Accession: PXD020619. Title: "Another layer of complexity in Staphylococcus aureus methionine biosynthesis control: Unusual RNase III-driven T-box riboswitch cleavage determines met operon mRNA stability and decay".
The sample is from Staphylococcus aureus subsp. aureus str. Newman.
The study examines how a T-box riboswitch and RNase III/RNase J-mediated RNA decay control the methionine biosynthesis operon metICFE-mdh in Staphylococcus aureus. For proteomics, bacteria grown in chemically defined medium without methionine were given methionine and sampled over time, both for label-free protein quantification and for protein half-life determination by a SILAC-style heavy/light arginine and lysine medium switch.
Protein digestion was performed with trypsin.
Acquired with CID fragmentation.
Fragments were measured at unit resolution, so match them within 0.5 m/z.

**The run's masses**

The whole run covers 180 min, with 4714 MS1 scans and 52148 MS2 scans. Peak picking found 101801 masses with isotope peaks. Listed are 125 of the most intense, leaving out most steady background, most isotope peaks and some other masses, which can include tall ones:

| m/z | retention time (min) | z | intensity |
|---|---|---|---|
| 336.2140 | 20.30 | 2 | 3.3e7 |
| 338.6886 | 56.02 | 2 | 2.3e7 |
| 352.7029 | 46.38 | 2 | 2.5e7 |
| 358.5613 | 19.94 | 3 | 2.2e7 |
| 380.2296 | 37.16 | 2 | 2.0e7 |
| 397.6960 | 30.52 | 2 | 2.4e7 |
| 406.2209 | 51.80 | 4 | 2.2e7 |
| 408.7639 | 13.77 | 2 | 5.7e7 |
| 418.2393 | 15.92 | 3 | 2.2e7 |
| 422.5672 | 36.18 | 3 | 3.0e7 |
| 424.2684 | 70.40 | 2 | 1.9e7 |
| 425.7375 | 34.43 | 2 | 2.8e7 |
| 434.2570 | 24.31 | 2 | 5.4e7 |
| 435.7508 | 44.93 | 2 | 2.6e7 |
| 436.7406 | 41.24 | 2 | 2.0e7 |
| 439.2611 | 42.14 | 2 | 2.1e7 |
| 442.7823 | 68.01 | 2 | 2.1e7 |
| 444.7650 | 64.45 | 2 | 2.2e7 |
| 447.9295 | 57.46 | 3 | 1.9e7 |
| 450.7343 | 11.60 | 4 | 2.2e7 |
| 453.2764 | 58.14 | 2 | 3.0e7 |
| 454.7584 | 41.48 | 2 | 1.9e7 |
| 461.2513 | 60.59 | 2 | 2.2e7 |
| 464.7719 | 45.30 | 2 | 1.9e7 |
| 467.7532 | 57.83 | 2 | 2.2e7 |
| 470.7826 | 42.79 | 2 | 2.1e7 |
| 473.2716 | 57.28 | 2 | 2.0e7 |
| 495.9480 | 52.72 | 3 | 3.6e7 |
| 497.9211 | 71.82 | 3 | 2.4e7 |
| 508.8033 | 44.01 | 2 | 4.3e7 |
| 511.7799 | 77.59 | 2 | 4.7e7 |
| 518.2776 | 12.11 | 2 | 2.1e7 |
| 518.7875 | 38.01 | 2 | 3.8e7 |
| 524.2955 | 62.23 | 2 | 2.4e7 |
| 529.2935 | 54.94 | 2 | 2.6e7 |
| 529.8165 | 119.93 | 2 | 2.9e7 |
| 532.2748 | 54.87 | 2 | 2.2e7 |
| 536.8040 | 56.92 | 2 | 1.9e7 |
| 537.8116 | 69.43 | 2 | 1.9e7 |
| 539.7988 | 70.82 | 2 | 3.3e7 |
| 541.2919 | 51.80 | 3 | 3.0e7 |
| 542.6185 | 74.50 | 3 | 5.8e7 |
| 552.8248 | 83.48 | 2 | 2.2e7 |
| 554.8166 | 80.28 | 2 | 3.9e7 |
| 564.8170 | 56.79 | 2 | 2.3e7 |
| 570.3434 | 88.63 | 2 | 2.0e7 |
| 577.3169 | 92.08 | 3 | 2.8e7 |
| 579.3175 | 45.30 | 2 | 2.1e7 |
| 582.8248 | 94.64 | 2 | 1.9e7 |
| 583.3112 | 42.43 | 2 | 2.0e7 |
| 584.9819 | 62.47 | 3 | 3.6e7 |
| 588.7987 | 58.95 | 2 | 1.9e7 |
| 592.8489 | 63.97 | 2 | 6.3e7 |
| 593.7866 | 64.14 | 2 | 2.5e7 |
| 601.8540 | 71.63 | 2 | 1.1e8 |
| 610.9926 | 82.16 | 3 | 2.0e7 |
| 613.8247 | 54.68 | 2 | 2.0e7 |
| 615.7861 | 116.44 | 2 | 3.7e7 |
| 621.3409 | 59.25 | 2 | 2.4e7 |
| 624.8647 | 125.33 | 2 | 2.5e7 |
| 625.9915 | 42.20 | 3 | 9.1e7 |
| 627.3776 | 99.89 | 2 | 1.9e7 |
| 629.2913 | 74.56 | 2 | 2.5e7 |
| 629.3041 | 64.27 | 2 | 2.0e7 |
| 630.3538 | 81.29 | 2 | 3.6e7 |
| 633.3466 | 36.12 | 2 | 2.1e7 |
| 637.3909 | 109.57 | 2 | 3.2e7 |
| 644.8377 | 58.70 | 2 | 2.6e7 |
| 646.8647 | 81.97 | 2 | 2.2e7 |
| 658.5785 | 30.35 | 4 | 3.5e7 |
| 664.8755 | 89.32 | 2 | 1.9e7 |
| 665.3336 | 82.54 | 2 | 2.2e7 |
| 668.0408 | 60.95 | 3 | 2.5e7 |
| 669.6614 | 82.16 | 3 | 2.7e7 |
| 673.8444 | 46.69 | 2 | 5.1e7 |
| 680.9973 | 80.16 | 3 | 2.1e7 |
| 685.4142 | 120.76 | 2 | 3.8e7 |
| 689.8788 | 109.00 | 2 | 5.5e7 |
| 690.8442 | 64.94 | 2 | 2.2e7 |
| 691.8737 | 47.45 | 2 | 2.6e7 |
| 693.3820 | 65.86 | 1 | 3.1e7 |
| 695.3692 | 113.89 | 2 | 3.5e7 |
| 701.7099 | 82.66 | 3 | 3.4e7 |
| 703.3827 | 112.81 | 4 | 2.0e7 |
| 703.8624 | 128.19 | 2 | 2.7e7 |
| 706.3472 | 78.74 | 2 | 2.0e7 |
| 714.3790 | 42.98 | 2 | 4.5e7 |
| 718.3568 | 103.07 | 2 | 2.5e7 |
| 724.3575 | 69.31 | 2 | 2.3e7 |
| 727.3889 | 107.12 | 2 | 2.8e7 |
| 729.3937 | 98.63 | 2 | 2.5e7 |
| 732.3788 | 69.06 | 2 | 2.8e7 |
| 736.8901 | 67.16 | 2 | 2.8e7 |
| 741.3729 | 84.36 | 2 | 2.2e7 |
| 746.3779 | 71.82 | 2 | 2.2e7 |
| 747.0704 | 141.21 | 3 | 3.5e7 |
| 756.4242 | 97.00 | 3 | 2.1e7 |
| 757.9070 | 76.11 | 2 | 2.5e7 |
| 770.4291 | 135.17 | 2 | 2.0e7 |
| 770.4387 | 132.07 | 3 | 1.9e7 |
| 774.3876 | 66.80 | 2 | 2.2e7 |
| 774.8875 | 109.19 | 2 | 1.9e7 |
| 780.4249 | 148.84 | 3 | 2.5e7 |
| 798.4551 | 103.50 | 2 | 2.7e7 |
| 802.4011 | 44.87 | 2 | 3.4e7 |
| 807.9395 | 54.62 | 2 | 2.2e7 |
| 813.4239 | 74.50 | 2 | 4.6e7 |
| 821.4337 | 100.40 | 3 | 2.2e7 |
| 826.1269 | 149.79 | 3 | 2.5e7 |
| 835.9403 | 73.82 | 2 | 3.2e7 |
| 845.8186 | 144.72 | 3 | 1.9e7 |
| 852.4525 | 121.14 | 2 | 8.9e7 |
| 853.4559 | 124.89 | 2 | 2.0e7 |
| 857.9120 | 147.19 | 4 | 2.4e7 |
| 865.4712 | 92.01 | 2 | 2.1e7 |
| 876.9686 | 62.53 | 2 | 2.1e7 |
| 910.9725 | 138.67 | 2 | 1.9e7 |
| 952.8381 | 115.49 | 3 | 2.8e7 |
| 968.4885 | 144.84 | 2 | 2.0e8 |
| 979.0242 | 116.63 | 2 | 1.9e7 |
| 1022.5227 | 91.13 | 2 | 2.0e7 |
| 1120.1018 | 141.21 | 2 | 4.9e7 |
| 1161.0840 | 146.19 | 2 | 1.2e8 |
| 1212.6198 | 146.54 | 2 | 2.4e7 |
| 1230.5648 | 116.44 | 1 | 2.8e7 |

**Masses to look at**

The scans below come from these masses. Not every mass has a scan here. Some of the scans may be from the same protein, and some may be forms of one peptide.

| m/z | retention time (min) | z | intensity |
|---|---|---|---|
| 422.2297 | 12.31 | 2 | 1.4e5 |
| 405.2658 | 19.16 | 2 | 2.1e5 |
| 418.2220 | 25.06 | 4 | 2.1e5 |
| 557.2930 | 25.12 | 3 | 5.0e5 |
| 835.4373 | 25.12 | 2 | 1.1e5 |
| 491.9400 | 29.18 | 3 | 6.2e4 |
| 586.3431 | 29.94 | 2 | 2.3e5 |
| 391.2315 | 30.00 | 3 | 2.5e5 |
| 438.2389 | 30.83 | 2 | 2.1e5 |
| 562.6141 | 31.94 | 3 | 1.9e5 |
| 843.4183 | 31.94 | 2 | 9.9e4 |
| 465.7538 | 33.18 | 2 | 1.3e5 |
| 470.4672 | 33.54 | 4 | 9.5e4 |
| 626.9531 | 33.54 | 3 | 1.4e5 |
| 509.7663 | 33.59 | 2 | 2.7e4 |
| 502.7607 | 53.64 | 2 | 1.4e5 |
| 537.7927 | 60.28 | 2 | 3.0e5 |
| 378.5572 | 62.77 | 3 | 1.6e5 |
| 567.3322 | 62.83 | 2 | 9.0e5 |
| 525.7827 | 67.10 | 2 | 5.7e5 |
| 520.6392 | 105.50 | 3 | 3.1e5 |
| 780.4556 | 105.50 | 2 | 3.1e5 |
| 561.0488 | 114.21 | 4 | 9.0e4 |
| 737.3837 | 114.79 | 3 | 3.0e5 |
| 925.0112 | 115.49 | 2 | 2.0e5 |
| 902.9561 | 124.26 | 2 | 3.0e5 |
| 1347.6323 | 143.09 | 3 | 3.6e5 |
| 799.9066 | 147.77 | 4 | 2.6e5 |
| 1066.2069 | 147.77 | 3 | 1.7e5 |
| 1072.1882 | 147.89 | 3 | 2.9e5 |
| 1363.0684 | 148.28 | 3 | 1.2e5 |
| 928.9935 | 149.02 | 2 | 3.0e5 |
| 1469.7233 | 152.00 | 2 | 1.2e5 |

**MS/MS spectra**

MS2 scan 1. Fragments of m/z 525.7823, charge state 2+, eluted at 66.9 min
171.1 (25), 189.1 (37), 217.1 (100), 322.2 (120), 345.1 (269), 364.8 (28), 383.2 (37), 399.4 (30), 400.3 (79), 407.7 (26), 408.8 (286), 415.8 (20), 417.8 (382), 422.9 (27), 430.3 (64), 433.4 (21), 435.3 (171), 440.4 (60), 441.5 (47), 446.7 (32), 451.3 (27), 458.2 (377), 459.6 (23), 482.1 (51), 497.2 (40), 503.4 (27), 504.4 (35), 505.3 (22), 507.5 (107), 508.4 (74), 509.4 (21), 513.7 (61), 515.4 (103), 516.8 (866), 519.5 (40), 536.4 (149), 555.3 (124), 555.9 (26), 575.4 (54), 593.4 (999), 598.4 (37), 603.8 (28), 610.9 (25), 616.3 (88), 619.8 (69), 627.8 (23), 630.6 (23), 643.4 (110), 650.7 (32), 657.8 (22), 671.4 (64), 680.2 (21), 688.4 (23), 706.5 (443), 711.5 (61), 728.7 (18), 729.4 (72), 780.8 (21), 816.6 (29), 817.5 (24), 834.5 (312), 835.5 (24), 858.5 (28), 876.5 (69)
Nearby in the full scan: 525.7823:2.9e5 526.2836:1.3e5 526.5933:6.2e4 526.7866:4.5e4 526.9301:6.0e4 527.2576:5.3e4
Ranked matches:
* SEQLGTLFR (almost certain, 99%)
Protein: Aerobactin biosynthesis IucA/IucC family protein (NWMN_2082, A0A0H3K9S8)
Fragment assignments: 593.4 y5; 516.8 prec-H2O++; 706.5 y6; 417.8 y7++; 458.2 b4; 834.5 y7; 408.8 y7-H2O++; 345.1 b3; 435.3 y3; 536.4 y4; 322.2 y2; 515.4 b5; 217.1 b2; 616.3 b6; 729.4 b7; 876.5 b8; 430.3 a4; 711.5 b7-H2O; 440.4 b4-H2O; 575.4 y5-H2O; 497.2 b5-H2O; 189.1 a2; 598.4 b6-H2O; 816.6 y7-H2O; 858.5 b8-H2O; 835.5 y7 isotope; 688.4 y6-H2O

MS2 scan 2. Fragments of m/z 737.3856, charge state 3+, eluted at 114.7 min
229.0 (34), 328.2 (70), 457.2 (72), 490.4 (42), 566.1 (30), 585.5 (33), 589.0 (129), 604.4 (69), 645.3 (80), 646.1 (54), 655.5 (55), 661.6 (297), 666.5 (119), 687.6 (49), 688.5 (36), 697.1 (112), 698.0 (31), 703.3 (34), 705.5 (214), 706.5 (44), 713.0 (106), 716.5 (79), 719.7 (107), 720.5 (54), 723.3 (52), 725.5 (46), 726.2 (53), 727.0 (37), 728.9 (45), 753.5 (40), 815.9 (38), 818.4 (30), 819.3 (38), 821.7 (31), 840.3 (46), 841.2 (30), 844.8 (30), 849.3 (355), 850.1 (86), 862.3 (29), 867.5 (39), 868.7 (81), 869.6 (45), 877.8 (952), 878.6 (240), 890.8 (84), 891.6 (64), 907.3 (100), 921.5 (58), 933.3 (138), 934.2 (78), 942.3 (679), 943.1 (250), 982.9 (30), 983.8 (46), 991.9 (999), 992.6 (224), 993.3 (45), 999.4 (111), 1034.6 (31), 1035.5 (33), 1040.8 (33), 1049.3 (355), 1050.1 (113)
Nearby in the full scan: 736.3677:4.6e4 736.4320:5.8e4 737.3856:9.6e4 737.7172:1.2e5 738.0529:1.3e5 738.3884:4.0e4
Ranked matches:
* IDVEGPFYIKDDITNTITR (almost certain, 99%)
Protein: Aerobactin biosynthesis IucA/IucC family protein (NWMN_2082, A0A0H3K9S8)
Fragment assignments: 991.9 y17++; 877.8 y15++; 942.3 y16++; 849.3 y14++; 1049.3 y18++; 661.6 y17+++; 705.5 y6; 933.3 y8 or y16-H2O++; 589.0 y10++; 697.1 b12++; 868.7 y15-H2O++; 645.3 y11++; 457.2 b4; 328.2 b3; 604.4 y5; 921.5 b8; 706.5 y6 isotope; 490.4 y4; 753.5 b13++; 1034.6 b9; 818.4 y7

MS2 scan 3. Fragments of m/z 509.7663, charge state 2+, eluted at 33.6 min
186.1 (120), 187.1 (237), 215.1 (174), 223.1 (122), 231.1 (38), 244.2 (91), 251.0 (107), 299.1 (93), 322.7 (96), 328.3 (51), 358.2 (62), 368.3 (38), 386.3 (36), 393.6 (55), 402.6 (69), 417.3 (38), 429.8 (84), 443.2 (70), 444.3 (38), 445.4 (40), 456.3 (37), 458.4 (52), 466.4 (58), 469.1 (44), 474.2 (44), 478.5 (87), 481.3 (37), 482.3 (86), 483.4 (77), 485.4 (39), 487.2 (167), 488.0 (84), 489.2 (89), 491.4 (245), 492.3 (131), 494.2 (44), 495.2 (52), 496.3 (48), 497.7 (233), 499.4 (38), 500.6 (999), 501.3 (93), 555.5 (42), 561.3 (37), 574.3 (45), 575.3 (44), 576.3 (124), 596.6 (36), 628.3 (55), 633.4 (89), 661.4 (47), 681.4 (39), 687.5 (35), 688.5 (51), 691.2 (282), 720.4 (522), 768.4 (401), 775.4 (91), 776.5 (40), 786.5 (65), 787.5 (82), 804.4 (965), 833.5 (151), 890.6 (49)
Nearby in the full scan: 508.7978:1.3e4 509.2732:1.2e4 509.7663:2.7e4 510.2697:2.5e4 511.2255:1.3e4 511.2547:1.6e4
Ranked matches:
* (+57.02)-AGISQFNPK (more likely than not, 70%)
* other (less likely, 30%)
Protein: Putative pyruvate, phosphate dikinase regulatory protein (NWMN_1466, A6QHA6) (or a close relative), if the peptide is right
Fragment assignments: 500.6 prec-H2O++; 720.4 y6; 833.5 y7; 186.1 b2; 299.1 b3; 775.4 b7; 244.2 y2; 633.4 y5; 358.2 y3; 890.6 y8; 661.4 b6; 776.5 b7 isotope; 417.3 y7++; 386.3 b4

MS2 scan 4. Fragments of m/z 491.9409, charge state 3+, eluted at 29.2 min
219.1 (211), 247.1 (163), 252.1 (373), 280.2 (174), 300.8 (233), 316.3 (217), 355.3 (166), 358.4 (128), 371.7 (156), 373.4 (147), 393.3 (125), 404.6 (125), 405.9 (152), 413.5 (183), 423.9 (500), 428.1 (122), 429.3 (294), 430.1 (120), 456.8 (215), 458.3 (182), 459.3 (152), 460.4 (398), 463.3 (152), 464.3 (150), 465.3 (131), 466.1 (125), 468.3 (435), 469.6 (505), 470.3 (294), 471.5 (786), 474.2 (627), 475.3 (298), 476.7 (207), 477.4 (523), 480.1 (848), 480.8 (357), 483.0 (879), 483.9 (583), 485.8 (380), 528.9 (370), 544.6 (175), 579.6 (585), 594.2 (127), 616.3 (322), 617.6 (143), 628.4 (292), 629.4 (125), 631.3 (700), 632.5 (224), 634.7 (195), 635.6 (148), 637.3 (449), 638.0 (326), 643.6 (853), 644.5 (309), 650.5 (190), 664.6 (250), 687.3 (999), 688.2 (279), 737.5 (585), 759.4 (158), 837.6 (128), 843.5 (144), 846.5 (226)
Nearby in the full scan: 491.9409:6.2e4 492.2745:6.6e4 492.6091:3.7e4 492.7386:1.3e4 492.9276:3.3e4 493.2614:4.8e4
Ranked matches:
* TSKTPLSQYLAHK (almost certain, 99%)
Protein: Putative pyruvate, phosphate dikinase regulatory protein (NWMN_1466, A6QHA6) (or a close relative)
Fragment assignments: 687.3 y12++; 643.6 y11++; 480.1 y8++; 631.3 y5; 579.6 y10++; 423.9 y7++; 468.3 y4; 528.9 y9++; 628.4 b6; 664.6 b12++; 846.5 y7; 632.5 y5 isotope; 355.3 y3; 759.4 y6; 843.5 b8; 358.4 b7++; 629.4 b6 isotope

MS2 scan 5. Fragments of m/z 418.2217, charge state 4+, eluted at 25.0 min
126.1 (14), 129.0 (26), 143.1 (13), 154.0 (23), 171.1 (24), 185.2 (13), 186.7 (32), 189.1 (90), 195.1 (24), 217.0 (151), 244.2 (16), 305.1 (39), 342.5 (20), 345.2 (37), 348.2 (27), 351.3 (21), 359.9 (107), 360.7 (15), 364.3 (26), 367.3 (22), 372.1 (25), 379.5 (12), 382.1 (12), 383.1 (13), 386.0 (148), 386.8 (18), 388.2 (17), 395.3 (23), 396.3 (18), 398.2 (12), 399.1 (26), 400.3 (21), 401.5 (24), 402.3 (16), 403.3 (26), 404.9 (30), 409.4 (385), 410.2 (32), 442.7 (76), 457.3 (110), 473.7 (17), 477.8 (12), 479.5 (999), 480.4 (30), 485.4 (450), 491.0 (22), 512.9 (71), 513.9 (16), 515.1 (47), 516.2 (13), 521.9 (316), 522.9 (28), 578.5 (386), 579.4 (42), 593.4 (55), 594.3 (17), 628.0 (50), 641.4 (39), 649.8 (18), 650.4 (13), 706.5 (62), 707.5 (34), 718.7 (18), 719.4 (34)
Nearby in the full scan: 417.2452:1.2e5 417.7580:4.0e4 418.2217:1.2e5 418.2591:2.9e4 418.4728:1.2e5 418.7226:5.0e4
Ranked matches:
* SEQAVIEGHPLHPGAK (highly likely, 90%)
Protein: Aerobactin biosynthesis IucA/IucC family protein (NWMN_2082, A0A0H3K9S8)
Fragment assignments: 485.4 y14+++; 578.5 y11++; 521.9 y10++; 217.0 b2; 386.0 y11+++; 457.3 y9++; 189.1 a2; 515.1 b5; 345.2 b3; 719.4 y7; 372.1 y4; 516.2 b5 isotope

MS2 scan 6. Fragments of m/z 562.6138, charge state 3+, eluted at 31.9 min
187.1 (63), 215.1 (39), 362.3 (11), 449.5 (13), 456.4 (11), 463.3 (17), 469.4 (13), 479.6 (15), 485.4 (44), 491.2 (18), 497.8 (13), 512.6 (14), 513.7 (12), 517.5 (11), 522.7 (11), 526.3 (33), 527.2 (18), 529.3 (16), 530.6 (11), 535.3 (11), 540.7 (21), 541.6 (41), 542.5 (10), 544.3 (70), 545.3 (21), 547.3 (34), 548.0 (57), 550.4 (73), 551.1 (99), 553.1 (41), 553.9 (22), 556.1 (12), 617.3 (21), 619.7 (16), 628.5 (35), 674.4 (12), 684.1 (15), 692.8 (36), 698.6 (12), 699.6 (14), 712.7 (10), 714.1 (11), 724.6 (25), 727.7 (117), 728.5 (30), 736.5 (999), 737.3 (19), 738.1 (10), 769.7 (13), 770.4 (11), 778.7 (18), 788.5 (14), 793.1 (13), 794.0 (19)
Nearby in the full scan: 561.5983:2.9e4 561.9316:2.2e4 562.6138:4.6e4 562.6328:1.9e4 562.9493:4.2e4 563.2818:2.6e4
Ranked matches:
* TLSEQTTHNGPLMTR (almost certain, 99%)
Protein: Aerobactin biosynthesis IucA/IucC family protein (NWMN_2082, A0A0H3K9S8)
Fragment assignments: 736.5 y13++; 727.7 y13-H2O++ or y13-NH3++; 187.1 a2; 215.1 b2; 692.8 y12++; 628.5 y11++; 526.3 b10-H2O++; 617.3 y5

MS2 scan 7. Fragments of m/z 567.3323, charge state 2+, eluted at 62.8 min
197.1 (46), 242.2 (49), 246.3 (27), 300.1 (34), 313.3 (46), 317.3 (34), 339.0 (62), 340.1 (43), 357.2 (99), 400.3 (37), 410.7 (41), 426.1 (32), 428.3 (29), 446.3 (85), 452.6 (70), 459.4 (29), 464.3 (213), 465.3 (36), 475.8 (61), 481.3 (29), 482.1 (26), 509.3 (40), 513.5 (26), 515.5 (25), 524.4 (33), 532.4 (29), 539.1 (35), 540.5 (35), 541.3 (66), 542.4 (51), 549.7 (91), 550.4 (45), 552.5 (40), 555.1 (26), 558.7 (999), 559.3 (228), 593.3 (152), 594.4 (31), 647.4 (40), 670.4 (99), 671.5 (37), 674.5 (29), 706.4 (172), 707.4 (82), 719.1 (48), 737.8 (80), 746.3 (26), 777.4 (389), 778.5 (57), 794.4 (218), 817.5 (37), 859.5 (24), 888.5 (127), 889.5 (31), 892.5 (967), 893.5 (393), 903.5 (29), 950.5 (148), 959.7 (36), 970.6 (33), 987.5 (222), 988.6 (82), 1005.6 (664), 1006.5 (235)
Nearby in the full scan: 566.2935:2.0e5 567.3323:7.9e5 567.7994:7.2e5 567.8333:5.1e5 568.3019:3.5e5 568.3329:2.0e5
Ranked matches:
* KIDAIEFAVK (almost certain, 99%)
Protein: Putative pyruvate, phosphate dikinase regulatory protein (NWMN_1466, A6QHA6) (or a close relative)
Fragment assignments: 558.7 prec-H2O++; 892.5 y8; 1005.6 y9; 893.5 y8 isotope; 777.4 y7; 1006.5 y9 isotope; 559.3 prec-NH3++; 987.5 b9; 464.3 y4; 706.4 y6; 593.3 y5; 888.5 b8; 670.4 b6; 357.2 b3; 446.3 y4-H2O; 707.4 y6 isotope; 988.6 b9 isotope; 541.3 b5; 778.5 y7 isotope; 242.2 b2; 671.5 b6 isotope; 817.5 b7; 400.3 a4; 465.3 y4 isotope; 300.1 y3-NH3; 317.3 y3; 970.6 b9-NH3; 524.4 b5-NH3; 594.4 y5 isotope; 889.5 b8 isotope; 428.3 b4; 246.3 y2

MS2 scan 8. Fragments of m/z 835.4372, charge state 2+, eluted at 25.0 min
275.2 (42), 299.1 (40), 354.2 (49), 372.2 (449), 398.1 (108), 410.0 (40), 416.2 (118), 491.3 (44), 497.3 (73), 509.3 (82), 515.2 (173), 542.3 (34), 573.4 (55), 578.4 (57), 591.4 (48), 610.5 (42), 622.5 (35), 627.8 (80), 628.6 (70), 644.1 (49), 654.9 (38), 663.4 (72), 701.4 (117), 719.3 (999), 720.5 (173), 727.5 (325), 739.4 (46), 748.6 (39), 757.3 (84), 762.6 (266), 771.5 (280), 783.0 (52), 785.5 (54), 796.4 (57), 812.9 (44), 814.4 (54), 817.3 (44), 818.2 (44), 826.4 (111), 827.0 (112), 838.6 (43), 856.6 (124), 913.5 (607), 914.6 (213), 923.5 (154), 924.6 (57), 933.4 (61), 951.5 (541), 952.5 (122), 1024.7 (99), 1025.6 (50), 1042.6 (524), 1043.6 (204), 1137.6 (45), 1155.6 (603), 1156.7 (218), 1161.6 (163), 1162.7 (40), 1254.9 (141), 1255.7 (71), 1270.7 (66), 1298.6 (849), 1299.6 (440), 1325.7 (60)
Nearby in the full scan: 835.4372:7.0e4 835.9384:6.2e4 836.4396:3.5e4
The same neutral mass as scan 5, at another charge and at about the same time. Recurring here: that scan's b5, y4, y7 and y11++.
Ranked matches:
* SEQAVIEGHPLHPGAK (almost certain, 99%)
Protein: Aerobactin biosynthesis IucA/IucC family protein (NWMN_2082, A0A0H3K9S8)
Fragment assignments: 719.3 y7; 1298.6 b12; 913.5 y9; 1155.6 y11; 951.5 b9; 1042.6 y10; 372.2 y4; 1299.6 b12 isotope; 727.5 y14++; 762.6 b15++; 1156.7 y11 isotope; 914.6 y9 isotope; 1043.6 y10 isotope; 515.2 b5; 1161.6 b11; 1254.9 y12; 856.6 y8; 952.5 b9 isotope; 416.2 b4; 701.4 y7-H2O; 826.4 prec-H2O++; 398.1 b4-H2O; 757.3 b7; 509.3 y5; 627.8 y12++; 497.3 b5-H2O; 663.4 y13++; 1255.7 y12 isotope; 1270.7 a12; 933.4 b9-H2O; 1325.7 y13; 796.4 b8-H2O; 578.4 y11++; 814.4 b8; 354.2 y4-H2O; 739.4 b7-H2O; 1137.6 y11-H2O; 491.3 y5-H2O; 838.6 y8-H2O; 275.2 y3; 1162.7 b11 isotope; 622.5 y6

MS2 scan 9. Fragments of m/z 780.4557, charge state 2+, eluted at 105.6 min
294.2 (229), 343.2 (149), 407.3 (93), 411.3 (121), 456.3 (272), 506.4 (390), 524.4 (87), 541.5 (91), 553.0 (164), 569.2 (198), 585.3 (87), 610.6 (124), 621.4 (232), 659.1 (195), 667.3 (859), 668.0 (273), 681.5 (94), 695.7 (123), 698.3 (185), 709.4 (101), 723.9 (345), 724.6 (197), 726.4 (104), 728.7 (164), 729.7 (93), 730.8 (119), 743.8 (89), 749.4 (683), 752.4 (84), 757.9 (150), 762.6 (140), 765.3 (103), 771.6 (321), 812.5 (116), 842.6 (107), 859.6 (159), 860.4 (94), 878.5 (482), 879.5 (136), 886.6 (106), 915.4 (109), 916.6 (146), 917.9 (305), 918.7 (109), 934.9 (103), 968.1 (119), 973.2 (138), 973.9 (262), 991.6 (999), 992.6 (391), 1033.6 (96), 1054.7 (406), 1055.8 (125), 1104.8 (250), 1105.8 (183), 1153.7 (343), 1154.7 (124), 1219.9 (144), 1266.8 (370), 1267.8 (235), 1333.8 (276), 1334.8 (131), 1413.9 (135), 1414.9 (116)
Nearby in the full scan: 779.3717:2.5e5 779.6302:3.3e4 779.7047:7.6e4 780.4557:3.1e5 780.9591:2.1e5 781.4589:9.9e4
Ranked matches:
* ILNDILEKDVIFK (almost certain, 99%)
Protein: Aerobactin biosynthesis IucA/IucC family protein (NWMN_2082, A0A0H3K9S8)
Fragment assignments: 991.6 y8; 667.3 y11++; 749.4 y6; 878.5 y7; 1054.7 b9; 992.6 y8 isotope; 506.4 y4; 1266.8 b11; 723.9 y12++; 1153.7 b10; 771.6 prec-H2O++; 1333.8 y11; 456.3 b4; 1104.8 y9; 1267.8 b11 isotope; 621.4 y5; 294.2 y2; 1105.8 y9 isotope; 553.0 y9++; 879.5 y7 isotope; 1413.9 b12; 1334.8 y11 isotope; 1055.8 b9 isotope; 610.6 y10++; 1154.7 b10 isotope; 1414.9 b12 isotope; 407.3 y3; 541.5 a5

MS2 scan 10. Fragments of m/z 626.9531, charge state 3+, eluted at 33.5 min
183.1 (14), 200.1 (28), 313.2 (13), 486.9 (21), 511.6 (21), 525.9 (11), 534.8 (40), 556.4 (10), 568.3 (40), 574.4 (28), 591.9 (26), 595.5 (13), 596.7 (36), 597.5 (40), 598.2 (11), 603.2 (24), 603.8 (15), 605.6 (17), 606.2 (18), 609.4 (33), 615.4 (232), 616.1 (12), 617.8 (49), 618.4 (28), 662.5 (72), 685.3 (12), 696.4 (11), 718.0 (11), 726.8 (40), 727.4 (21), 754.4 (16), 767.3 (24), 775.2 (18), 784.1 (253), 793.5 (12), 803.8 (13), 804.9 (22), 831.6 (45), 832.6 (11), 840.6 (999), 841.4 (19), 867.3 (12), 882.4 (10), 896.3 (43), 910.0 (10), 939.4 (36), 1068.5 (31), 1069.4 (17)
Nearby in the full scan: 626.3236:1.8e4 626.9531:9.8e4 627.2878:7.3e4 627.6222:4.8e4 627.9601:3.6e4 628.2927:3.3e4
Ranked matches:
* AQLNEMGYSTSHFHEK (almost certain, 99%)
Protein: Aerobactin biosynthesis IucA/IucC family protein (NWMN_2082, A0A0H3K9S8)
Fragment assignments: 840.6 y14++; 784.1 y13++; 662.5 y11++; 726.8 y12++; 568.3 y9++; 596.7 y10++; 200.1 b2; 591.9 b11++; 767.3 y6-NH3; 486.9 y8++

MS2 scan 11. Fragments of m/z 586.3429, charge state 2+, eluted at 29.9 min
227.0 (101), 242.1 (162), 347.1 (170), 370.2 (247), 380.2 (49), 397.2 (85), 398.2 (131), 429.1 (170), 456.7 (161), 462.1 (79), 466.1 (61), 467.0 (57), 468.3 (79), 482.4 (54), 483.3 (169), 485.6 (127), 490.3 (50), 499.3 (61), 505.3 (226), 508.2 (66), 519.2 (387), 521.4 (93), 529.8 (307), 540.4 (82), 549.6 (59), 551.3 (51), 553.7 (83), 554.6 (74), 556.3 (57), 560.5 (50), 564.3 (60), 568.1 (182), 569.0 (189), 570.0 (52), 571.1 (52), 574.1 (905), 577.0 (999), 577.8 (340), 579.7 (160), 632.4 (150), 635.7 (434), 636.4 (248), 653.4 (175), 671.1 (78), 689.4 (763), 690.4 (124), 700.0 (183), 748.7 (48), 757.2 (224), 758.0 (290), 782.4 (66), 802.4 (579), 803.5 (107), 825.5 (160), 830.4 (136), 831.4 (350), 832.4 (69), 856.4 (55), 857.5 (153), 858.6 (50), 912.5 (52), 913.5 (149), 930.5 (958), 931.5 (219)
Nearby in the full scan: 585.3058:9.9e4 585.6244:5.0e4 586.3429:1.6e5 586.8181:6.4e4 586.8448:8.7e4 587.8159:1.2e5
Ranked matches:
* LKQLGLGDTAR (almost certain, 99%)
Protein: Putative pyruvate, phosphate dikinase regulatory protein (NWMN_1466, A6QHA6) (or a close relative)
Fragment assignments: 577.0 prec-H2O++; 930.5 y9; 689.4 y7; 802.4 y8; 519.2 y5; 529.8 y10++; 370.2 b3; 931.5 y9 isotope; 653.4 b6; 347.1 y3; 483.3 b4; 242.1 b2; 825.5 b8; 632.4 y6; 913.5 y9-NH3; 690.4 y7 isotope; 803.5 y8 isotope; 540.4 b5; 912.5 y9-H2O

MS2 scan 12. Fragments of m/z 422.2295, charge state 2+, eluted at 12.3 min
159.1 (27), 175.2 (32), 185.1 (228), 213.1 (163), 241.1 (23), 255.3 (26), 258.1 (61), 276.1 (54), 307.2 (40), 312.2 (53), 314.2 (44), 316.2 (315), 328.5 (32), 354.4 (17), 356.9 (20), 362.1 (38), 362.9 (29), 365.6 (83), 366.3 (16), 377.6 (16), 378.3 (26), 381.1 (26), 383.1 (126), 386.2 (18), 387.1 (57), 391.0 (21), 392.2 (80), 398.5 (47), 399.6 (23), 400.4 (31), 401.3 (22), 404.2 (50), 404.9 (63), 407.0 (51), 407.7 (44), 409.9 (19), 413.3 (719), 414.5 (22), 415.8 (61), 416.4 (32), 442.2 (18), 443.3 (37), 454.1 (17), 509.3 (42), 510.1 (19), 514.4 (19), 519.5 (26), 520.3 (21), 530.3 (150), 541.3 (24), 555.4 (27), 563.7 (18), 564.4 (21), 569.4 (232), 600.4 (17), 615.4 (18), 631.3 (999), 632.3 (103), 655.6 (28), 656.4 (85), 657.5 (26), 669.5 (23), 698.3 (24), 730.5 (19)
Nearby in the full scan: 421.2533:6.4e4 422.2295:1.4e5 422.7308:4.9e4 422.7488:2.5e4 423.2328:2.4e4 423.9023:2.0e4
Ranked matches:
* LVTSMHR (almost certain, 99%)
Protein: Aerobactin biosynthesis IucA/IucC family protein (NWMN_2082, A0A0H3K9S8)
Fragment assignments: 631.3 y5; 413.3 prec-H2O++; 316.2 y5++; 185.1 a2; 213.1 b2; 530.3 y4; 632.3 y5 isotope; 365.6 y6++; 312.2 y2; 314.2 b3; 443.3 y3; 175.2 y1

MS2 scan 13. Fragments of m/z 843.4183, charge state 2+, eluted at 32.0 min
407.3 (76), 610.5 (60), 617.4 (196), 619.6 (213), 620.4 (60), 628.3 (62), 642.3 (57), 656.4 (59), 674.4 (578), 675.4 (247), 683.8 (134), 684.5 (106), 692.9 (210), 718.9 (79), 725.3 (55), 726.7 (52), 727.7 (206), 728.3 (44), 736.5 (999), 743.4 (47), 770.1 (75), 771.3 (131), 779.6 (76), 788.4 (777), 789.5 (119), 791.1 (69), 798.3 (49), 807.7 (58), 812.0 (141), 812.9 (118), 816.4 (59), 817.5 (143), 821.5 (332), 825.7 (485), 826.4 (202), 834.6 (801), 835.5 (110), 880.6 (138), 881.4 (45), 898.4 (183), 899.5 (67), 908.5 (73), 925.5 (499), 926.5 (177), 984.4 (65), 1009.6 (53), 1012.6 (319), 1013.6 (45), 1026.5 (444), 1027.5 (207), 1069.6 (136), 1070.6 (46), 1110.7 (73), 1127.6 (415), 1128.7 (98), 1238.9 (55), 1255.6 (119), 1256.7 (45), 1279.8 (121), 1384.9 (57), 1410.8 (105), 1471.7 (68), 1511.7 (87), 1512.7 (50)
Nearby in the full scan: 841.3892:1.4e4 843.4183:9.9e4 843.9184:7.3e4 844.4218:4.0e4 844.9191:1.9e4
The same neutral mass as scan 6, at another charge and at about the same time. Shared peaks include that scan's y5, y11++, y12++ and y13++.
Ranked matches:
* TLSEQTTHNGPLMTR (almost certain, 99%)
Protein: Aerobactin biosynthesis IucA/IucC family protein (NWMN_2082, A0A0H3K9S8)
Fragment assignments: 736.5 y13++; 834.6 prec-H2O++; 788.4 y7; 674.4 y6; 925.5 y8; 1026.5 y9; 1127.6 y10; 1012.6 b9; 675.4 y6 isotope; 692.9 y12++; 1027.5 y9 isotope; 617.4 y5; 898.4 b8; 926.5 y8 isotope; 880.6 b8-H2O; 1069.6 b10; 683.8 y12-H2O++; 771.3 y7-NH3; 1279.8 b12; 789.5 y7 isotope; 1255.6 y11; 1410.8 b13; 1128.7 y10 isotope; 1511.7 b14; 407.3 y3; 1110.7 y10-NH3; 908.5 y8-NH3; 1471.7 y13; 899.5 b8 isotope; 628.3 y11++; 656.4 y6-H2O; 642.3 b6-H2O; 1009.6 y9-NH3; 1512.7 b14 isotope; 743.4 b7-H2O; 1070.6 b10 isotope; 1013.6 b9 isotope; 1256.7 y11 isotope

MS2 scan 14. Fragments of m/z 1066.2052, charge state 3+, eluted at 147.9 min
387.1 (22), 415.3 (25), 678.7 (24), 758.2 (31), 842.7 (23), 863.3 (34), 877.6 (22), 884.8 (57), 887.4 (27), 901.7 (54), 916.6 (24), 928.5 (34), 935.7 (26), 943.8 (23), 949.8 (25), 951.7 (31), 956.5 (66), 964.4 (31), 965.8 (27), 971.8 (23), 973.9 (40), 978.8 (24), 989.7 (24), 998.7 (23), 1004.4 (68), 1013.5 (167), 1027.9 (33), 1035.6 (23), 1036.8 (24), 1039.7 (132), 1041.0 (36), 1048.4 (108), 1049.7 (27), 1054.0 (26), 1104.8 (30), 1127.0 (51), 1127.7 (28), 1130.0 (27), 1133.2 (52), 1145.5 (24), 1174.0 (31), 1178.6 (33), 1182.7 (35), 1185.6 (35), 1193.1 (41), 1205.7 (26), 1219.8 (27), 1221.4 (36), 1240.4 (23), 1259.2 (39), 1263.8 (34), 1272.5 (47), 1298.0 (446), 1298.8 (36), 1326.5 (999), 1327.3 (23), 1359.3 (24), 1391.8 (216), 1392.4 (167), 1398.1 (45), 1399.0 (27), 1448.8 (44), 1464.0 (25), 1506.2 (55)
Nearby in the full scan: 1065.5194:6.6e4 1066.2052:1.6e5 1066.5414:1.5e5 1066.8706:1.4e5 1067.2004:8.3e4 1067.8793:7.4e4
Ranked matches:
* SVDIMGPLMDLLSASVEEKPYNEPGIVHR (highly likely, 90%)
Protein: Putative pyruvate, phosphate dikinase regulatory protein (NWMN_1466, A6QHA6) (or a close relative)
Fragment assignments: 1326.5 y24++; 1298.0 y23++; 1391.8 y25++; 1013.5 y18++; 1048.4 b20-H2O++ or b20-NH3++; 956.5 y17++; 415.3 b4; 877.6 y15++

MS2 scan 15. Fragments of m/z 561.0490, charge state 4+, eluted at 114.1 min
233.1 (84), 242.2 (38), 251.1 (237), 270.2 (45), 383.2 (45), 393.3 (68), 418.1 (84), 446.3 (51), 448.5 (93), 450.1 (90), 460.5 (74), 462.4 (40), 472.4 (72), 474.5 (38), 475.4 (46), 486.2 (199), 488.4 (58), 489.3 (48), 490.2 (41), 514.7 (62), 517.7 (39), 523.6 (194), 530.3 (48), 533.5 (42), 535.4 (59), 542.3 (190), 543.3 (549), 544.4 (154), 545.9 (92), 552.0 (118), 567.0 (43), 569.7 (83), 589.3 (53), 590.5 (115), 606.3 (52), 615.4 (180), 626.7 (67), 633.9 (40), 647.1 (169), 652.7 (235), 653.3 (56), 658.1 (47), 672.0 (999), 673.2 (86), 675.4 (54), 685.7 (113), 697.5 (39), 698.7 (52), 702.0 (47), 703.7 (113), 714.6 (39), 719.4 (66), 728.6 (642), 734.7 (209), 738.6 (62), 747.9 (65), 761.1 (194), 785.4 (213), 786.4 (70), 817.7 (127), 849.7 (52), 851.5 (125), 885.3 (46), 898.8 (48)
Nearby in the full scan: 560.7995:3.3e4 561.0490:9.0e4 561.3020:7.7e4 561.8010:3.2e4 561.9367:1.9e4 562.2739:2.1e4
Ranked matches:
* VHHPNEILEC(+57.02)ILIEAPDLK selected as M+1 (almost certain, 98%)
Protein: Aerobactin biosynthesis IucA/IucC family protein (NWMN_2082, A0A0H3K9S8)
Fragment assignments: 672.0 b11++; 728.6 b12++; 543.3 y5; 785.4 y7; 486.2 b12+++; 615.4 b10++; 544.4 y5 isotope; 590.5 b15+++; 448.5 b11+++; 786.4 y7 isotope; 535.4 b9++

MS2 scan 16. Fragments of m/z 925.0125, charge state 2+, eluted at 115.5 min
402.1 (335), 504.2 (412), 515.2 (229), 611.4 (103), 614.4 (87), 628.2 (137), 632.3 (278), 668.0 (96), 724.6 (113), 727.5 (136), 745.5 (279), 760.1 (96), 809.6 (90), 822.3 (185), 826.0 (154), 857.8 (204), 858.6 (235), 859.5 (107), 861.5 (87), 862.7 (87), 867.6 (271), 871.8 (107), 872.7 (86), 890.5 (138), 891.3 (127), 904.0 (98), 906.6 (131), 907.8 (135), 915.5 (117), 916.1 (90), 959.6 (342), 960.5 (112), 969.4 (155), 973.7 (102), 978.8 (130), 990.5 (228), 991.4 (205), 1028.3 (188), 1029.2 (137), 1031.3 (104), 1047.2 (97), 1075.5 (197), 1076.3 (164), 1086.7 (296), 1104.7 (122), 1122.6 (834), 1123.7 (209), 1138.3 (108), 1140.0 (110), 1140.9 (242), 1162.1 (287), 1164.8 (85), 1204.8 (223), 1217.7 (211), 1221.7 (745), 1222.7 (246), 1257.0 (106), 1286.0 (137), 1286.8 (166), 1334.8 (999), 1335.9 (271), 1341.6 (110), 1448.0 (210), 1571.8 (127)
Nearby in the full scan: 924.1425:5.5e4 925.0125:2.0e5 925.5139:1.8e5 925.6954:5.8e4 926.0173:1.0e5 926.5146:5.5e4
Ranked matches:
* DTNAIIVYTLIKPEMK (almost certain, 99%)
Protein: Putative pyruvate, phosphate dikinase regulatory protein (NWMN_1466, A6QHA6) (or a close relative)
Fragment assignments: 1334.8 y11; 1122.6 y9; 1221.7 y10; 504.2 y4; 959.6 y8; 402.1 b4; 1086.7 b10-H2O; 745.5 y6; 632.3 y5; 1335.9 y11 isotope; 867.6 y15++; 1222.7 y10 isotope; 858.6 y7; 515.2 b5; 1217.7 b11; 1448.0 y12; 1123.7 y9 isotope; 890.5 b8; 628.2 b6; 727.5 b7; 1571.8 b14; 1104.7 b10; 724.6 y12++; 960.5 y8 isotope; 859.5 y7 isotope; 611.4 b6-NH3 or y10++; 668.0 y11++; 760.1 y13++; 916.1 prec-H2O++; 614.4 y5-H2O

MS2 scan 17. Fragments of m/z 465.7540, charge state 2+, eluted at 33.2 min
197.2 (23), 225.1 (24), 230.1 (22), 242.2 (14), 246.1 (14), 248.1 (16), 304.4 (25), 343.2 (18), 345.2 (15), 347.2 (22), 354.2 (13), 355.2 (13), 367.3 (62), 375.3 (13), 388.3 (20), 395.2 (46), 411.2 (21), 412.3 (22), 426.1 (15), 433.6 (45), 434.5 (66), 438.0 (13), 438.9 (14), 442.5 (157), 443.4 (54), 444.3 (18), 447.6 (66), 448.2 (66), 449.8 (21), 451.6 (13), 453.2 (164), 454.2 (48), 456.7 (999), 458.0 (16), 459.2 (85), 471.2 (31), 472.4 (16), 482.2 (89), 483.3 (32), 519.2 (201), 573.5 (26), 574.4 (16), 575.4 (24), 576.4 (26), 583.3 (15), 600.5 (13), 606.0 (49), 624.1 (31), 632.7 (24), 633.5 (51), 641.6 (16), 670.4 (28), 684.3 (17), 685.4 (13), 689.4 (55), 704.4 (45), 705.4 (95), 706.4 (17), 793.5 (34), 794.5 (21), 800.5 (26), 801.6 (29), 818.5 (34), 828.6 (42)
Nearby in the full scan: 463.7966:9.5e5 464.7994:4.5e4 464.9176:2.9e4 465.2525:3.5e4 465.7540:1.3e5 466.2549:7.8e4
Relative to scan 11, this peptide measures about 241.18 Da lighter. Shared peaks include that scan's y3, y5 and y7. Shifted by that mass: that scan's b6 to 412.3 (b4 here).
Ranked matches:
* QLGLGDTAR (about even, 60%)
* other (about even, 40%)
Protein: Putative pyruvate, phosphate dikinase regulatory protein (NWMN_1466, A6QHA6) (or a close relative), if the peptide is right
Fragment assignments: 456.7 prec-H2O++; 519.2 y5; 689.4 y7; 395.2 b4-NH3; 225.1 b2-NH3; 412.3 b4; 347.2 y3

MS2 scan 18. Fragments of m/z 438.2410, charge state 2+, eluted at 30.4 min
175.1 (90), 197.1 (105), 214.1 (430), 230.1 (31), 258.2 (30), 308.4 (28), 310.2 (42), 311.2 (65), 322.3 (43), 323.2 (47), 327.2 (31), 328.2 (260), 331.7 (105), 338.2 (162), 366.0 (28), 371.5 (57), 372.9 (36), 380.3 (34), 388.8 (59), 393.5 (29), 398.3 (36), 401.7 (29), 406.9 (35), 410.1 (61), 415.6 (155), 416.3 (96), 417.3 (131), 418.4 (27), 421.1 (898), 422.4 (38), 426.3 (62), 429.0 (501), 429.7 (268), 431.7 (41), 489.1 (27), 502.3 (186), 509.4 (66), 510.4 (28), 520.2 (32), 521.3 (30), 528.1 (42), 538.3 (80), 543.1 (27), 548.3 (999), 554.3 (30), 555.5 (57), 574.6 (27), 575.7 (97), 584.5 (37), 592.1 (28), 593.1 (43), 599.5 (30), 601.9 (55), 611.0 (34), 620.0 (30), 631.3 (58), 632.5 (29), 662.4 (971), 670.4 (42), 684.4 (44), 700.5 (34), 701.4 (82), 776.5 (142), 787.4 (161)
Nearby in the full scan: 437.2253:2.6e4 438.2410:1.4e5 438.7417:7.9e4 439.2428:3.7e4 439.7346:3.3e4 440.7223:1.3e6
Ranked matches:
* VNNPLYR (almost certain, 98%)
Protein: Aerobactin biosynthesis IucA/IucC family protein (NWMN_2082, A0A0H3K9S8)
Fragment assignments: 548.3 y4; 662.4 y5; 429.0 prec-H2O++; 214.1 b2; 328.2 b3; 338.2 y2; 776.5 y6; 197.1 b2-NH3; 331.7 y5++; 175.1 y1; 701.4 b6; 538.3 b5; 311.2 b3-NH3; 684.4 b6-NH3; 310.2 b3-H2O; 520.2 b5-H2O

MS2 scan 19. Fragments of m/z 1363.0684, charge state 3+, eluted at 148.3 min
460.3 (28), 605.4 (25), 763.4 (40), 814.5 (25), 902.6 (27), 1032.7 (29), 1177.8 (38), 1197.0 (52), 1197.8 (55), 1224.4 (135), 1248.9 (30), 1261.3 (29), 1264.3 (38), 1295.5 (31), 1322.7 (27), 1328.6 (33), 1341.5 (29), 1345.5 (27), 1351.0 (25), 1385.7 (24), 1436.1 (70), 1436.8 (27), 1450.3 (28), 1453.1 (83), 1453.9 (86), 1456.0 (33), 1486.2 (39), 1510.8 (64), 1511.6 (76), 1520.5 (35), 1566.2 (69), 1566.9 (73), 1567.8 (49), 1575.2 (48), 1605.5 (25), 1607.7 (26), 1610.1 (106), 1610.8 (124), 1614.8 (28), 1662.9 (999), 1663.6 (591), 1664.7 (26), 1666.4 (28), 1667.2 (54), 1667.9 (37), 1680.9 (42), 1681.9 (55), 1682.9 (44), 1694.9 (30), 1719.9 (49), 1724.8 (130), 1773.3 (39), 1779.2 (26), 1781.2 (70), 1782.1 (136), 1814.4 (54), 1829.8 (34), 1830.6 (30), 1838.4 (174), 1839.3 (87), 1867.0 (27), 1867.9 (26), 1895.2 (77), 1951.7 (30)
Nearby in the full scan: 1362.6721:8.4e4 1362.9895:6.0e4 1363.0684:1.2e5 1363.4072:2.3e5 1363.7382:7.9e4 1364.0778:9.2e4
Ranked matches:
* NIYQMIPQEVTPLIPSSLVATYPFNN(+0.98)ESPIVTLIKR (less likely, 20%)
* NIYQMIPQEVTPLIPSSLVATYPFN(+0.98)NESPIVTLIKR (less likely, 15%)
* other (more likely than not, 65%)
Positional isomers that this scan does not fully resolve.
Protein: Aerobactin biosynthesis IucA/IucC family protein (NWMN_2082, A0A0H3K9S8), if the peptide is right
Fragment assignments (best match): 1662.9 y30++; 1224.4 y22++; 1610.8 y14-H2O; 1510.8 b13-NH3; 763.4 b6; 1385.7 y25++

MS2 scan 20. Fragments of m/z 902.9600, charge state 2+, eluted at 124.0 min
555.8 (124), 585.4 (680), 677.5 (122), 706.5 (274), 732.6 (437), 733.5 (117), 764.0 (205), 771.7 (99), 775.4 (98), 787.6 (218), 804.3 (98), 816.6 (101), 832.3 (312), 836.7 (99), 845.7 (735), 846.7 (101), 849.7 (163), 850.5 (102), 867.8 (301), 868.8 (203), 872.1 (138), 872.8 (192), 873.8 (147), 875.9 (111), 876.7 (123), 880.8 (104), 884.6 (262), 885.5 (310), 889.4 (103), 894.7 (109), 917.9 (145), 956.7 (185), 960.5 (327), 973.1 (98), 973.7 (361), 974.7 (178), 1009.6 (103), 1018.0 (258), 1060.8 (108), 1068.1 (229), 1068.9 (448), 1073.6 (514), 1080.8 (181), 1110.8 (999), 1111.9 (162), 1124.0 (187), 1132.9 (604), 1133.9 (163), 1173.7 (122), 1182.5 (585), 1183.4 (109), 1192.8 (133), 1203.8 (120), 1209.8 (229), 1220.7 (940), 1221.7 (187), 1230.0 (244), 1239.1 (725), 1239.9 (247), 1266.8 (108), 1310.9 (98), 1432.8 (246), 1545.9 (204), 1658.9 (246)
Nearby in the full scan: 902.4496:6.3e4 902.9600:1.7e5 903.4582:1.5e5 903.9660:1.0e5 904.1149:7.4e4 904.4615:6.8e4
Ranked matches:
* DYDTTVHQLFPDLIK (almost certain, 99%)
Protein: Aerobactin biosynthesis IucA/IucC family protein (NWMN_2082, A0A0H3K9S8)
Fragment assignments: 1110.8 y9; 1220.7 b10; 845.7 y7; 585.4 y5; 1073.6 b9; 732.6 y6; 973.7 y8; 960.5 b8; 706.5 y12++; 1658.9 b14; 1432.8 b12; 1209.8 y10; 764.0 y13++; 1545.9 b13; 1221.7 b10 isotope; 956.7 y8-NH3; 974.7 y8 isotope; 1111.9 y9 isotope; 677.5 b6-H2O; 733.5 y6 isotope; 846.7 y7 isotope; 1310.9 y11

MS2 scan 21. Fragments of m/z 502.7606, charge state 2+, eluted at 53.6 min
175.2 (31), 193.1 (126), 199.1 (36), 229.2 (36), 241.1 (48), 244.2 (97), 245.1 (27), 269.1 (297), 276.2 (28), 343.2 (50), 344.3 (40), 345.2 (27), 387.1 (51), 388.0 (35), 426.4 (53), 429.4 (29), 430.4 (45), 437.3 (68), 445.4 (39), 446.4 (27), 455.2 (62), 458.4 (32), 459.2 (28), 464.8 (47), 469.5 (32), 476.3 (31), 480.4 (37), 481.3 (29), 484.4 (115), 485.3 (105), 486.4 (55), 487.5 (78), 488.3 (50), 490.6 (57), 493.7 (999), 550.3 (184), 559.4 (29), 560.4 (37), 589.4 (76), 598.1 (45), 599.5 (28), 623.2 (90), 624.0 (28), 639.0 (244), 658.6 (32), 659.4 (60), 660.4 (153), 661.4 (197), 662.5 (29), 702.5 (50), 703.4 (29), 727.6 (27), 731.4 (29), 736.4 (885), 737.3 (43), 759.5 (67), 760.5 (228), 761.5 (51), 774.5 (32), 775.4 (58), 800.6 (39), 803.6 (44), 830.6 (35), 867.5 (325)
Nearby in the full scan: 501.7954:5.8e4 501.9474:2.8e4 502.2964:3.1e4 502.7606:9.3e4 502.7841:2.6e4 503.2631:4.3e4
Ranked matches:
* HMWYIVR (highly likely, 90%)
Protein: Aerobactin biosynthesis IucA/IucC family protein (NWMN_2082, A0A0H3K9S8)
Fragment assignments: 493.7 prec-H2O++; 736.4 y5; 867.5 y6; 269.1 b2; 550.3 y4; 437.3 b3-H2O; 455.2 b3; 241.1 a2; 737.3 y5 isotope; 175.2 y1; 731.4 b5

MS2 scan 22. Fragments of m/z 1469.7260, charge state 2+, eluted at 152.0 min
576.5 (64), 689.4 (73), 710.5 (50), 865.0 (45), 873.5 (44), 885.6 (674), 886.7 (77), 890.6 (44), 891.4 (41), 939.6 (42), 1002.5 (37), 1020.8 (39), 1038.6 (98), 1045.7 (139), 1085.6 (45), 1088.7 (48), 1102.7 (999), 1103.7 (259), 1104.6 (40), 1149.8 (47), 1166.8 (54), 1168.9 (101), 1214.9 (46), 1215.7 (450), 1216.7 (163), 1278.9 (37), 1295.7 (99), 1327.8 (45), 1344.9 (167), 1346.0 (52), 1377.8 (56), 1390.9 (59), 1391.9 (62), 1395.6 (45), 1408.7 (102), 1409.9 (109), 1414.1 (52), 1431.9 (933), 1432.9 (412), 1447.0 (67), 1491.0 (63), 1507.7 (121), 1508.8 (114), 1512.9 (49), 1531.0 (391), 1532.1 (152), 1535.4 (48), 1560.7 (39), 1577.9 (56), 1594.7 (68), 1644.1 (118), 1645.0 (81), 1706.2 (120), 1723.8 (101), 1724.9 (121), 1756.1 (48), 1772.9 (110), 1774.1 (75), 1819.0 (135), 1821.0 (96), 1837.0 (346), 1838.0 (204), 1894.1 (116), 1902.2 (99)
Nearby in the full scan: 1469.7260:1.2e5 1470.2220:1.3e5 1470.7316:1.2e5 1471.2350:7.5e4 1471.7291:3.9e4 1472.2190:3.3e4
Ranked matches:
* IQEELNYFEEIVSEIGC(+57.02)PVIDVSQK (almost certain, 99%)
Protein: Putative pyruvate, phosphate dikinase regulatory protein (NWMN_1466, A6QHA6) (or a close relative)
Fragment assignments: 1102.7 y10; 1431.9 y13; 885.6 y8; 1215.7 y11; 1432.9 y13 isotope; 1531.0 y14; 1837.0 b15; 1103.7 y10 isotope; 1838.0 b15 isotope; 1344.9 y12; 1216.7 y11 isotope; 1532.1 y14 isotope; 1045.7 y9; 1819.0 b15-H2O; 1724.9 b14 isotope; 1507.7 b12; 1644.1 y15; 1894.1 b16; 1508.8 b12 isotope; 1772.9 y16; 1409.9 b11 isotope; 1408.7 b11; 1723.8 b14; 1902.2 y17; 1295.7 b10; 1645.0 y15 isotope; 886.7 y8 isotope; 689.4 y6; 1594.7 b13; 576.5 y5; 1491.0 b12-NH3; 1391.9 b11-NH3; 1390.9 b11-H2O; 1577.9 b13-NH3; 1166.8 b9; 1346.0 y12 isotope; 710.5 b6-NH3; 1512.9 y14-H2O; 1756.1 y16-NH3; 1149.8 b9-NH3; 1085.6 y10-NH3; 1327.8 y12-NH3; 873.5 b7-NH3; 890.6 b7; 1020.8 b8-NH3

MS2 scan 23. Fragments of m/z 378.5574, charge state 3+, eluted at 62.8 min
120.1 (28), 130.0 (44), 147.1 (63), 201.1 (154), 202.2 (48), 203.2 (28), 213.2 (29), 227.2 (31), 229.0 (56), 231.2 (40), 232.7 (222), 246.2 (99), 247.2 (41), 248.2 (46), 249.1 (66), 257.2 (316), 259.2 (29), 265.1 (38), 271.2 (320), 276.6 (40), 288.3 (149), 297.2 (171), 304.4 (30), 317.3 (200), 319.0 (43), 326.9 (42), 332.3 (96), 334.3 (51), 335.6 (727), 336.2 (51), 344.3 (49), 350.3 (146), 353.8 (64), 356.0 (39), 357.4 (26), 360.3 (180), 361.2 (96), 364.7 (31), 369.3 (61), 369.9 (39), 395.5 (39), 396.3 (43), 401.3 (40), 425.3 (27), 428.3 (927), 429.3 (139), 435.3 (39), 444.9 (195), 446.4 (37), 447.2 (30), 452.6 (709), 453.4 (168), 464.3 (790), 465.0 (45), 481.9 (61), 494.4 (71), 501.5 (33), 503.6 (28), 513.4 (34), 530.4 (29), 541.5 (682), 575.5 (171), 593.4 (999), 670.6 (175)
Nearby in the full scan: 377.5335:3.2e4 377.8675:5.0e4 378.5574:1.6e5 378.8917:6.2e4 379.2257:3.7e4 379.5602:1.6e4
The same neutral mass as scan 7, in a different charge state and at about the same time. Shared peaks include that scan's b4, b5, y2, y3, y4 and y5.
Ranked matches:
* KIDAIEFAVK (almost certain, 99%)
Protein: Putative pyruvate, phosphate dikinase regulatory protein (NWMN_1466, A6QHA6) (or a close relative)
Fragment assignments: 593.4 y5; 428.3 b4; 464.3 y4; 335.6 b6++; 541.5 b5; 271.2 b5++; 232.7 y4++; 317.3 y3; 444.9 b8++; 297.2 y5++; 288.3 y5-H2O++; 429.3 b4 isotope; 246.2 y2; 353.8 y6++; 147.1 y1; 120.1 immonium F

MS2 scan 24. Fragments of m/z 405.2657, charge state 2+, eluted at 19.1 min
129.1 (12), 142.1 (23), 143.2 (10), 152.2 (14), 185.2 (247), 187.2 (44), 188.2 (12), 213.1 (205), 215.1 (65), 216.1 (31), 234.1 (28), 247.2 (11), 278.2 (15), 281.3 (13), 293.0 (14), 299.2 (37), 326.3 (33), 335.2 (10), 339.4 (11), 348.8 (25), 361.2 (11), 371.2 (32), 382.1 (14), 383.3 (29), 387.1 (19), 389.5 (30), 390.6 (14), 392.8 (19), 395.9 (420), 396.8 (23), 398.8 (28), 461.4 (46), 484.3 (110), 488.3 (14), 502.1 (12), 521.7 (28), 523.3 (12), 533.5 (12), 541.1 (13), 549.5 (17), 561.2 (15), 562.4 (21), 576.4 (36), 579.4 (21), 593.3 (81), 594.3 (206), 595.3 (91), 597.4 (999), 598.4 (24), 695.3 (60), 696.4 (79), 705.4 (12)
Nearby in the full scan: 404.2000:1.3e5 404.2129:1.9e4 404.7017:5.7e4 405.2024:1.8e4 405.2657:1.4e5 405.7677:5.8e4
Ranked matches:
* IVLIHSK (almost certain, 99%)
Protein: Aerobactin biosynthesis IucA/IucC family protein (NWMN_2082, A0A0H3K9S8)
Fragment assignments: 597.4 y5; 395.9 prec-H2O++; 185.2 a2; 213.1 b2; 484.3 y4; 696.4 y6; 299.2 y5++; 576.4 b5; 326.3 b3; 371.2 y3; 234.1 y2; 348.8 y6++; 598.4 y5 isotope; 579.4 y5-H2O

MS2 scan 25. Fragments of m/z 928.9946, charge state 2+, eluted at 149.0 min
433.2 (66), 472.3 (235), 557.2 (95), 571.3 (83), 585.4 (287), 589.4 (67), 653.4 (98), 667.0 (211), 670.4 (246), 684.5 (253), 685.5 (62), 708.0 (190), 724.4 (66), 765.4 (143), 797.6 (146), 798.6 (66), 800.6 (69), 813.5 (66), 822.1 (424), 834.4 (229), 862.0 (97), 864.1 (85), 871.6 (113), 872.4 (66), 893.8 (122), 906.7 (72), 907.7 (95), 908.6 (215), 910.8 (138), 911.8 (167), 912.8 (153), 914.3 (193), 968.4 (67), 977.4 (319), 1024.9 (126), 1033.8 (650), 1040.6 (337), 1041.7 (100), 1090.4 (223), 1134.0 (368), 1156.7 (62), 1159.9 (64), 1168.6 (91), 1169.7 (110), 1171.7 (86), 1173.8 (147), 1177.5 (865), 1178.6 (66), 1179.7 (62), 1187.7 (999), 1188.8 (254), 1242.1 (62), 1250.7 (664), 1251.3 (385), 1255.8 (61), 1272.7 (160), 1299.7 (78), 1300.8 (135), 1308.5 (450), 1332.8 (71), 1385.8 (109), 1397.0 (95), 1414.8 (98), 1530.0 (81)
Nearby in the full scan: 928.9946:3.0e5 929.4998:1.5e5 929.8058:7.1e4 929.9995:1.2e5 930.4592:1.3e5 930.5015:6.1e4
Ranked matches:
* DVLDNIFDQLVLSTHK (almost certain, 99%)
Protein: Aerobactin biosynthesis IucA/IucC family protein (NWMN_2082, A0A0H3K9S8)
Fragment assignments: 1187.7 y10; 822.1 y14++; 1040.6 y9; 585.4 y5; 1188.8 y10 isotope; 684.5 y6; 670.4 b6; 472.3 y4; 908.6 y8-NH3; 708.0 y12++; 1272.7 b11; 1173.8 b10; 797.6 y7; 765.4 y13++; 1300.8 y11; 871.6 y15++; 1169.7 y10-H2O; 1385.8 b12; 1041.7 y9 isotope; 1414.8 y12; 653.4 b6-NH3; 557.2 b5; 1530.0 y13; 800.6 b7-NH3; 798.6 y7 isotope; 1156.7 b10-NH3; 685.5 y6 isotope; 1255.8 b11-NH3

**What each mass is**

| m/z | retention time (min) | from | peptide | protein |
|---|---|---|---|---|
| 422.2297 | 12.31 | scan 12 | LVTSMHR | Aerobactin biosynthesis IucA/IucC family protein (A0A0H3K9S8) |
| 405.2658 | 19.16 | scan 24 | IVLIHSK | Aerobactin biosynthesis IucA/IucC family protein (A0A0H3K9S8) |
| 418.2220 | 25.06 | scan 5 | SEQAVIEGHPLHPGAK | Aerobactin biosynthesis IucA/IucC family protein (A0A0H3K9S8) |
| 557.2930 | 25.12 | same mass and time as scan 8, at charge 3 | SEQAVIEGHPLHPGAK | Aerobactin biosynthesis IucA/IucC family protein (A0A0H3K9S8) |
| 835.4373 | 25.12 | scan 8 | SEQAVIEGHPLHPGAK | Aerobactin biosynthesis IucA/IucC family protein (A0A0H3K9S8) |
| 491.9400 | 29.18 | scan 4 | TSKTPLSQYLAHK | NWMN_1466 (or a close relative) |
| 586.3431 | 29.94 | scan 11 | LKQLGLGDTAR | NWMN_1466 (or a close relative) |
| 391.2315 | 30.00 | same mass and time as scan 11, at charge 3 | LKQLGLGDTAR | NWMN_1466 (or a close relative) |
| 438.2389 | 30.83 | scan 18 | VNNPLYR | Aerobactin biosynthesis IucA/IucC family protein (A0A0H3K9S8) |
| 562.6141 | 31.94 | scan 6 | TLSEQTTHNGPLMTR | Aerobactin biosynthesis IucA/IucC family protein (A0A0H3K9S8) |
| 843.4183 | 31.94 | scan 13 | TLSEQTTHNGPLMTR | Aerobactin biosynthesis IucA/IucC family protein (A0A0H3K9S8) |
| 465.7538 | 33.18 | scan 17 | QLGLGDTAR (uncertain) | NWMN_1466 (or a close relative), if the peptide is right |
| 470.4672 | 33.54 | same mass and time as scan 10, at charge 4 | AQLNEMGYSTSHFHEK | Aerobactin biosynthesis IucA/IucC family protein (A0A0H3K9S8) |
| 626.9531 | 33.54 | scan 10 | AQLNEMGYSTSHFHEK | Aerobactin biosynthesis IucA/IucC family protein (A0A0H3K9S8) |
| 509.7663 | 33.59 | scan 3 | (+57.02)-AGISQFNPK (uncertain) | NWMN_1466 (or a close relative), if the peptide is right |
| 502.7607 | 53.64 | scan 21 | HMWYIVR | Aerobactin biosynthesis IucA/IucC family protein (A0A0H3K9S8) |
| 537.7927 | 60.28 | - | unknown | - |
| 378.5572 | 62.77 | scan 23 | KIDAIEFAVK | NWMN_1466 (or a close relative) |
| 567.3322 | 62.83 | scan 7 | KIDAIEFAVK | NWMN_1466 (or a close relative) |
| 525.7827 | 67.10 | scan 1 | SEQLGTLFR | Aerobactin biosynthesis IucA/IucC family protein (A0A0H3K9S8) |
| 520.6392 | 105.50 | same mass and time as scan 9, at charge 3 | ILNDILEKDVIFK | Aerobactin biosynthesis IucA/IucC family protein (A0A0H3K9S8) |
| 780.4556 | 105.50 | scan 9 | ILNDILEKDVIFK | Aerobactin biosynthesis IucA/IucC family protein (A0A0H3K9S8) |
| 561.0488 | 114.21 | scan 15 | VHHPNEILEC(+57.02)ILIEAPDLK selected as M+1 | Aerobactin biosynthesis IucA/IucC family protein (A0A0H3K9S8) |
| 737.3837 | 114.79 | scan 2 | IDVEGPFYIKDDITNTITR | Aerobactin biosynthesis IucA/IucC family protein (A0A0H3K9S8) |
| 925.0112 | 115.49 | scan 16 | DTNAIIVYTLIKPEMK | NWMN_1466 (or a close relative) |
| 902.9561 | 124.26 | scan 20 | DYDTTVHQLFPDLIK | Aerobactin biosynthesis IucA/IucC family protein (A0A0H3K9S8) |
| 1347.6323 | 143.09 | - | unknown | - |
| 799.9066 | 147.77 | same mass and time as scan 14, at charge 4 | SVDIMGPLMDLLSASVEEKPYNEPGIVHR | NWMN_1466 (or a close relative) |
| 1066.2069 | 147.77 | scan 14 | SVDIMGPLMDLLSASVEEKPYNEPGIVHR | NWMN_1466 (or a close relative) |
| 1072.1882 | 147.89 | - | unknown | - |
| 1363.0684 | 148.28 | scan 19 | NIYQMIPQEVTPLIPSSLVATYPFNN(+0.98)ESPIVTLIKR (only a guess) | Aerobactin biosynthesis IucA/IucC family protein (A0A0H3K9S8), if the peptide is right |
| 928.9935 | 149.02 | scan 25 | DVLDNIFDQLVLSTHK | Aerobactin biosynthesis IucA/IucC family protein (A0A0H3K9S8) |
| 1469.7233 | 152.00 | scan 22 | IQEELNYFEEIVSEIGC(+57.02)PVIDVSQK | NWMN_1466 (or a close relative) |

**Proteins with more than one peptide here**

- Scans 1, 2, 5, 6, 8, 9, 10, 12, 13, 15, 18, 20, 21, 24 and 25: 13 peptides of Aerobactin biosynthesis IucA/IucC family protein (NWMN_2082, A0A0H3K9S8). These scans cover residues 51-57, 110-147, 197-212, 237-243, 253-267, 352-379, 408-416, 526-541, 584-606 and 649-655 of its 658 residues. Scan 19 may belong here too.
- Scans 4, 7, 11, 14, 16, 22 and 23: 6 peptides of Putative pyruvate, phosphate dikinase regulatory protein (NWMN_1466, A6QHA6). These scans cover residues 58-73, 87-115, 123-132, 155-167, 212-222 and 229-253 of its 272 residues. Each could also come from a close relative. Scans 3 and 17 may belong here too.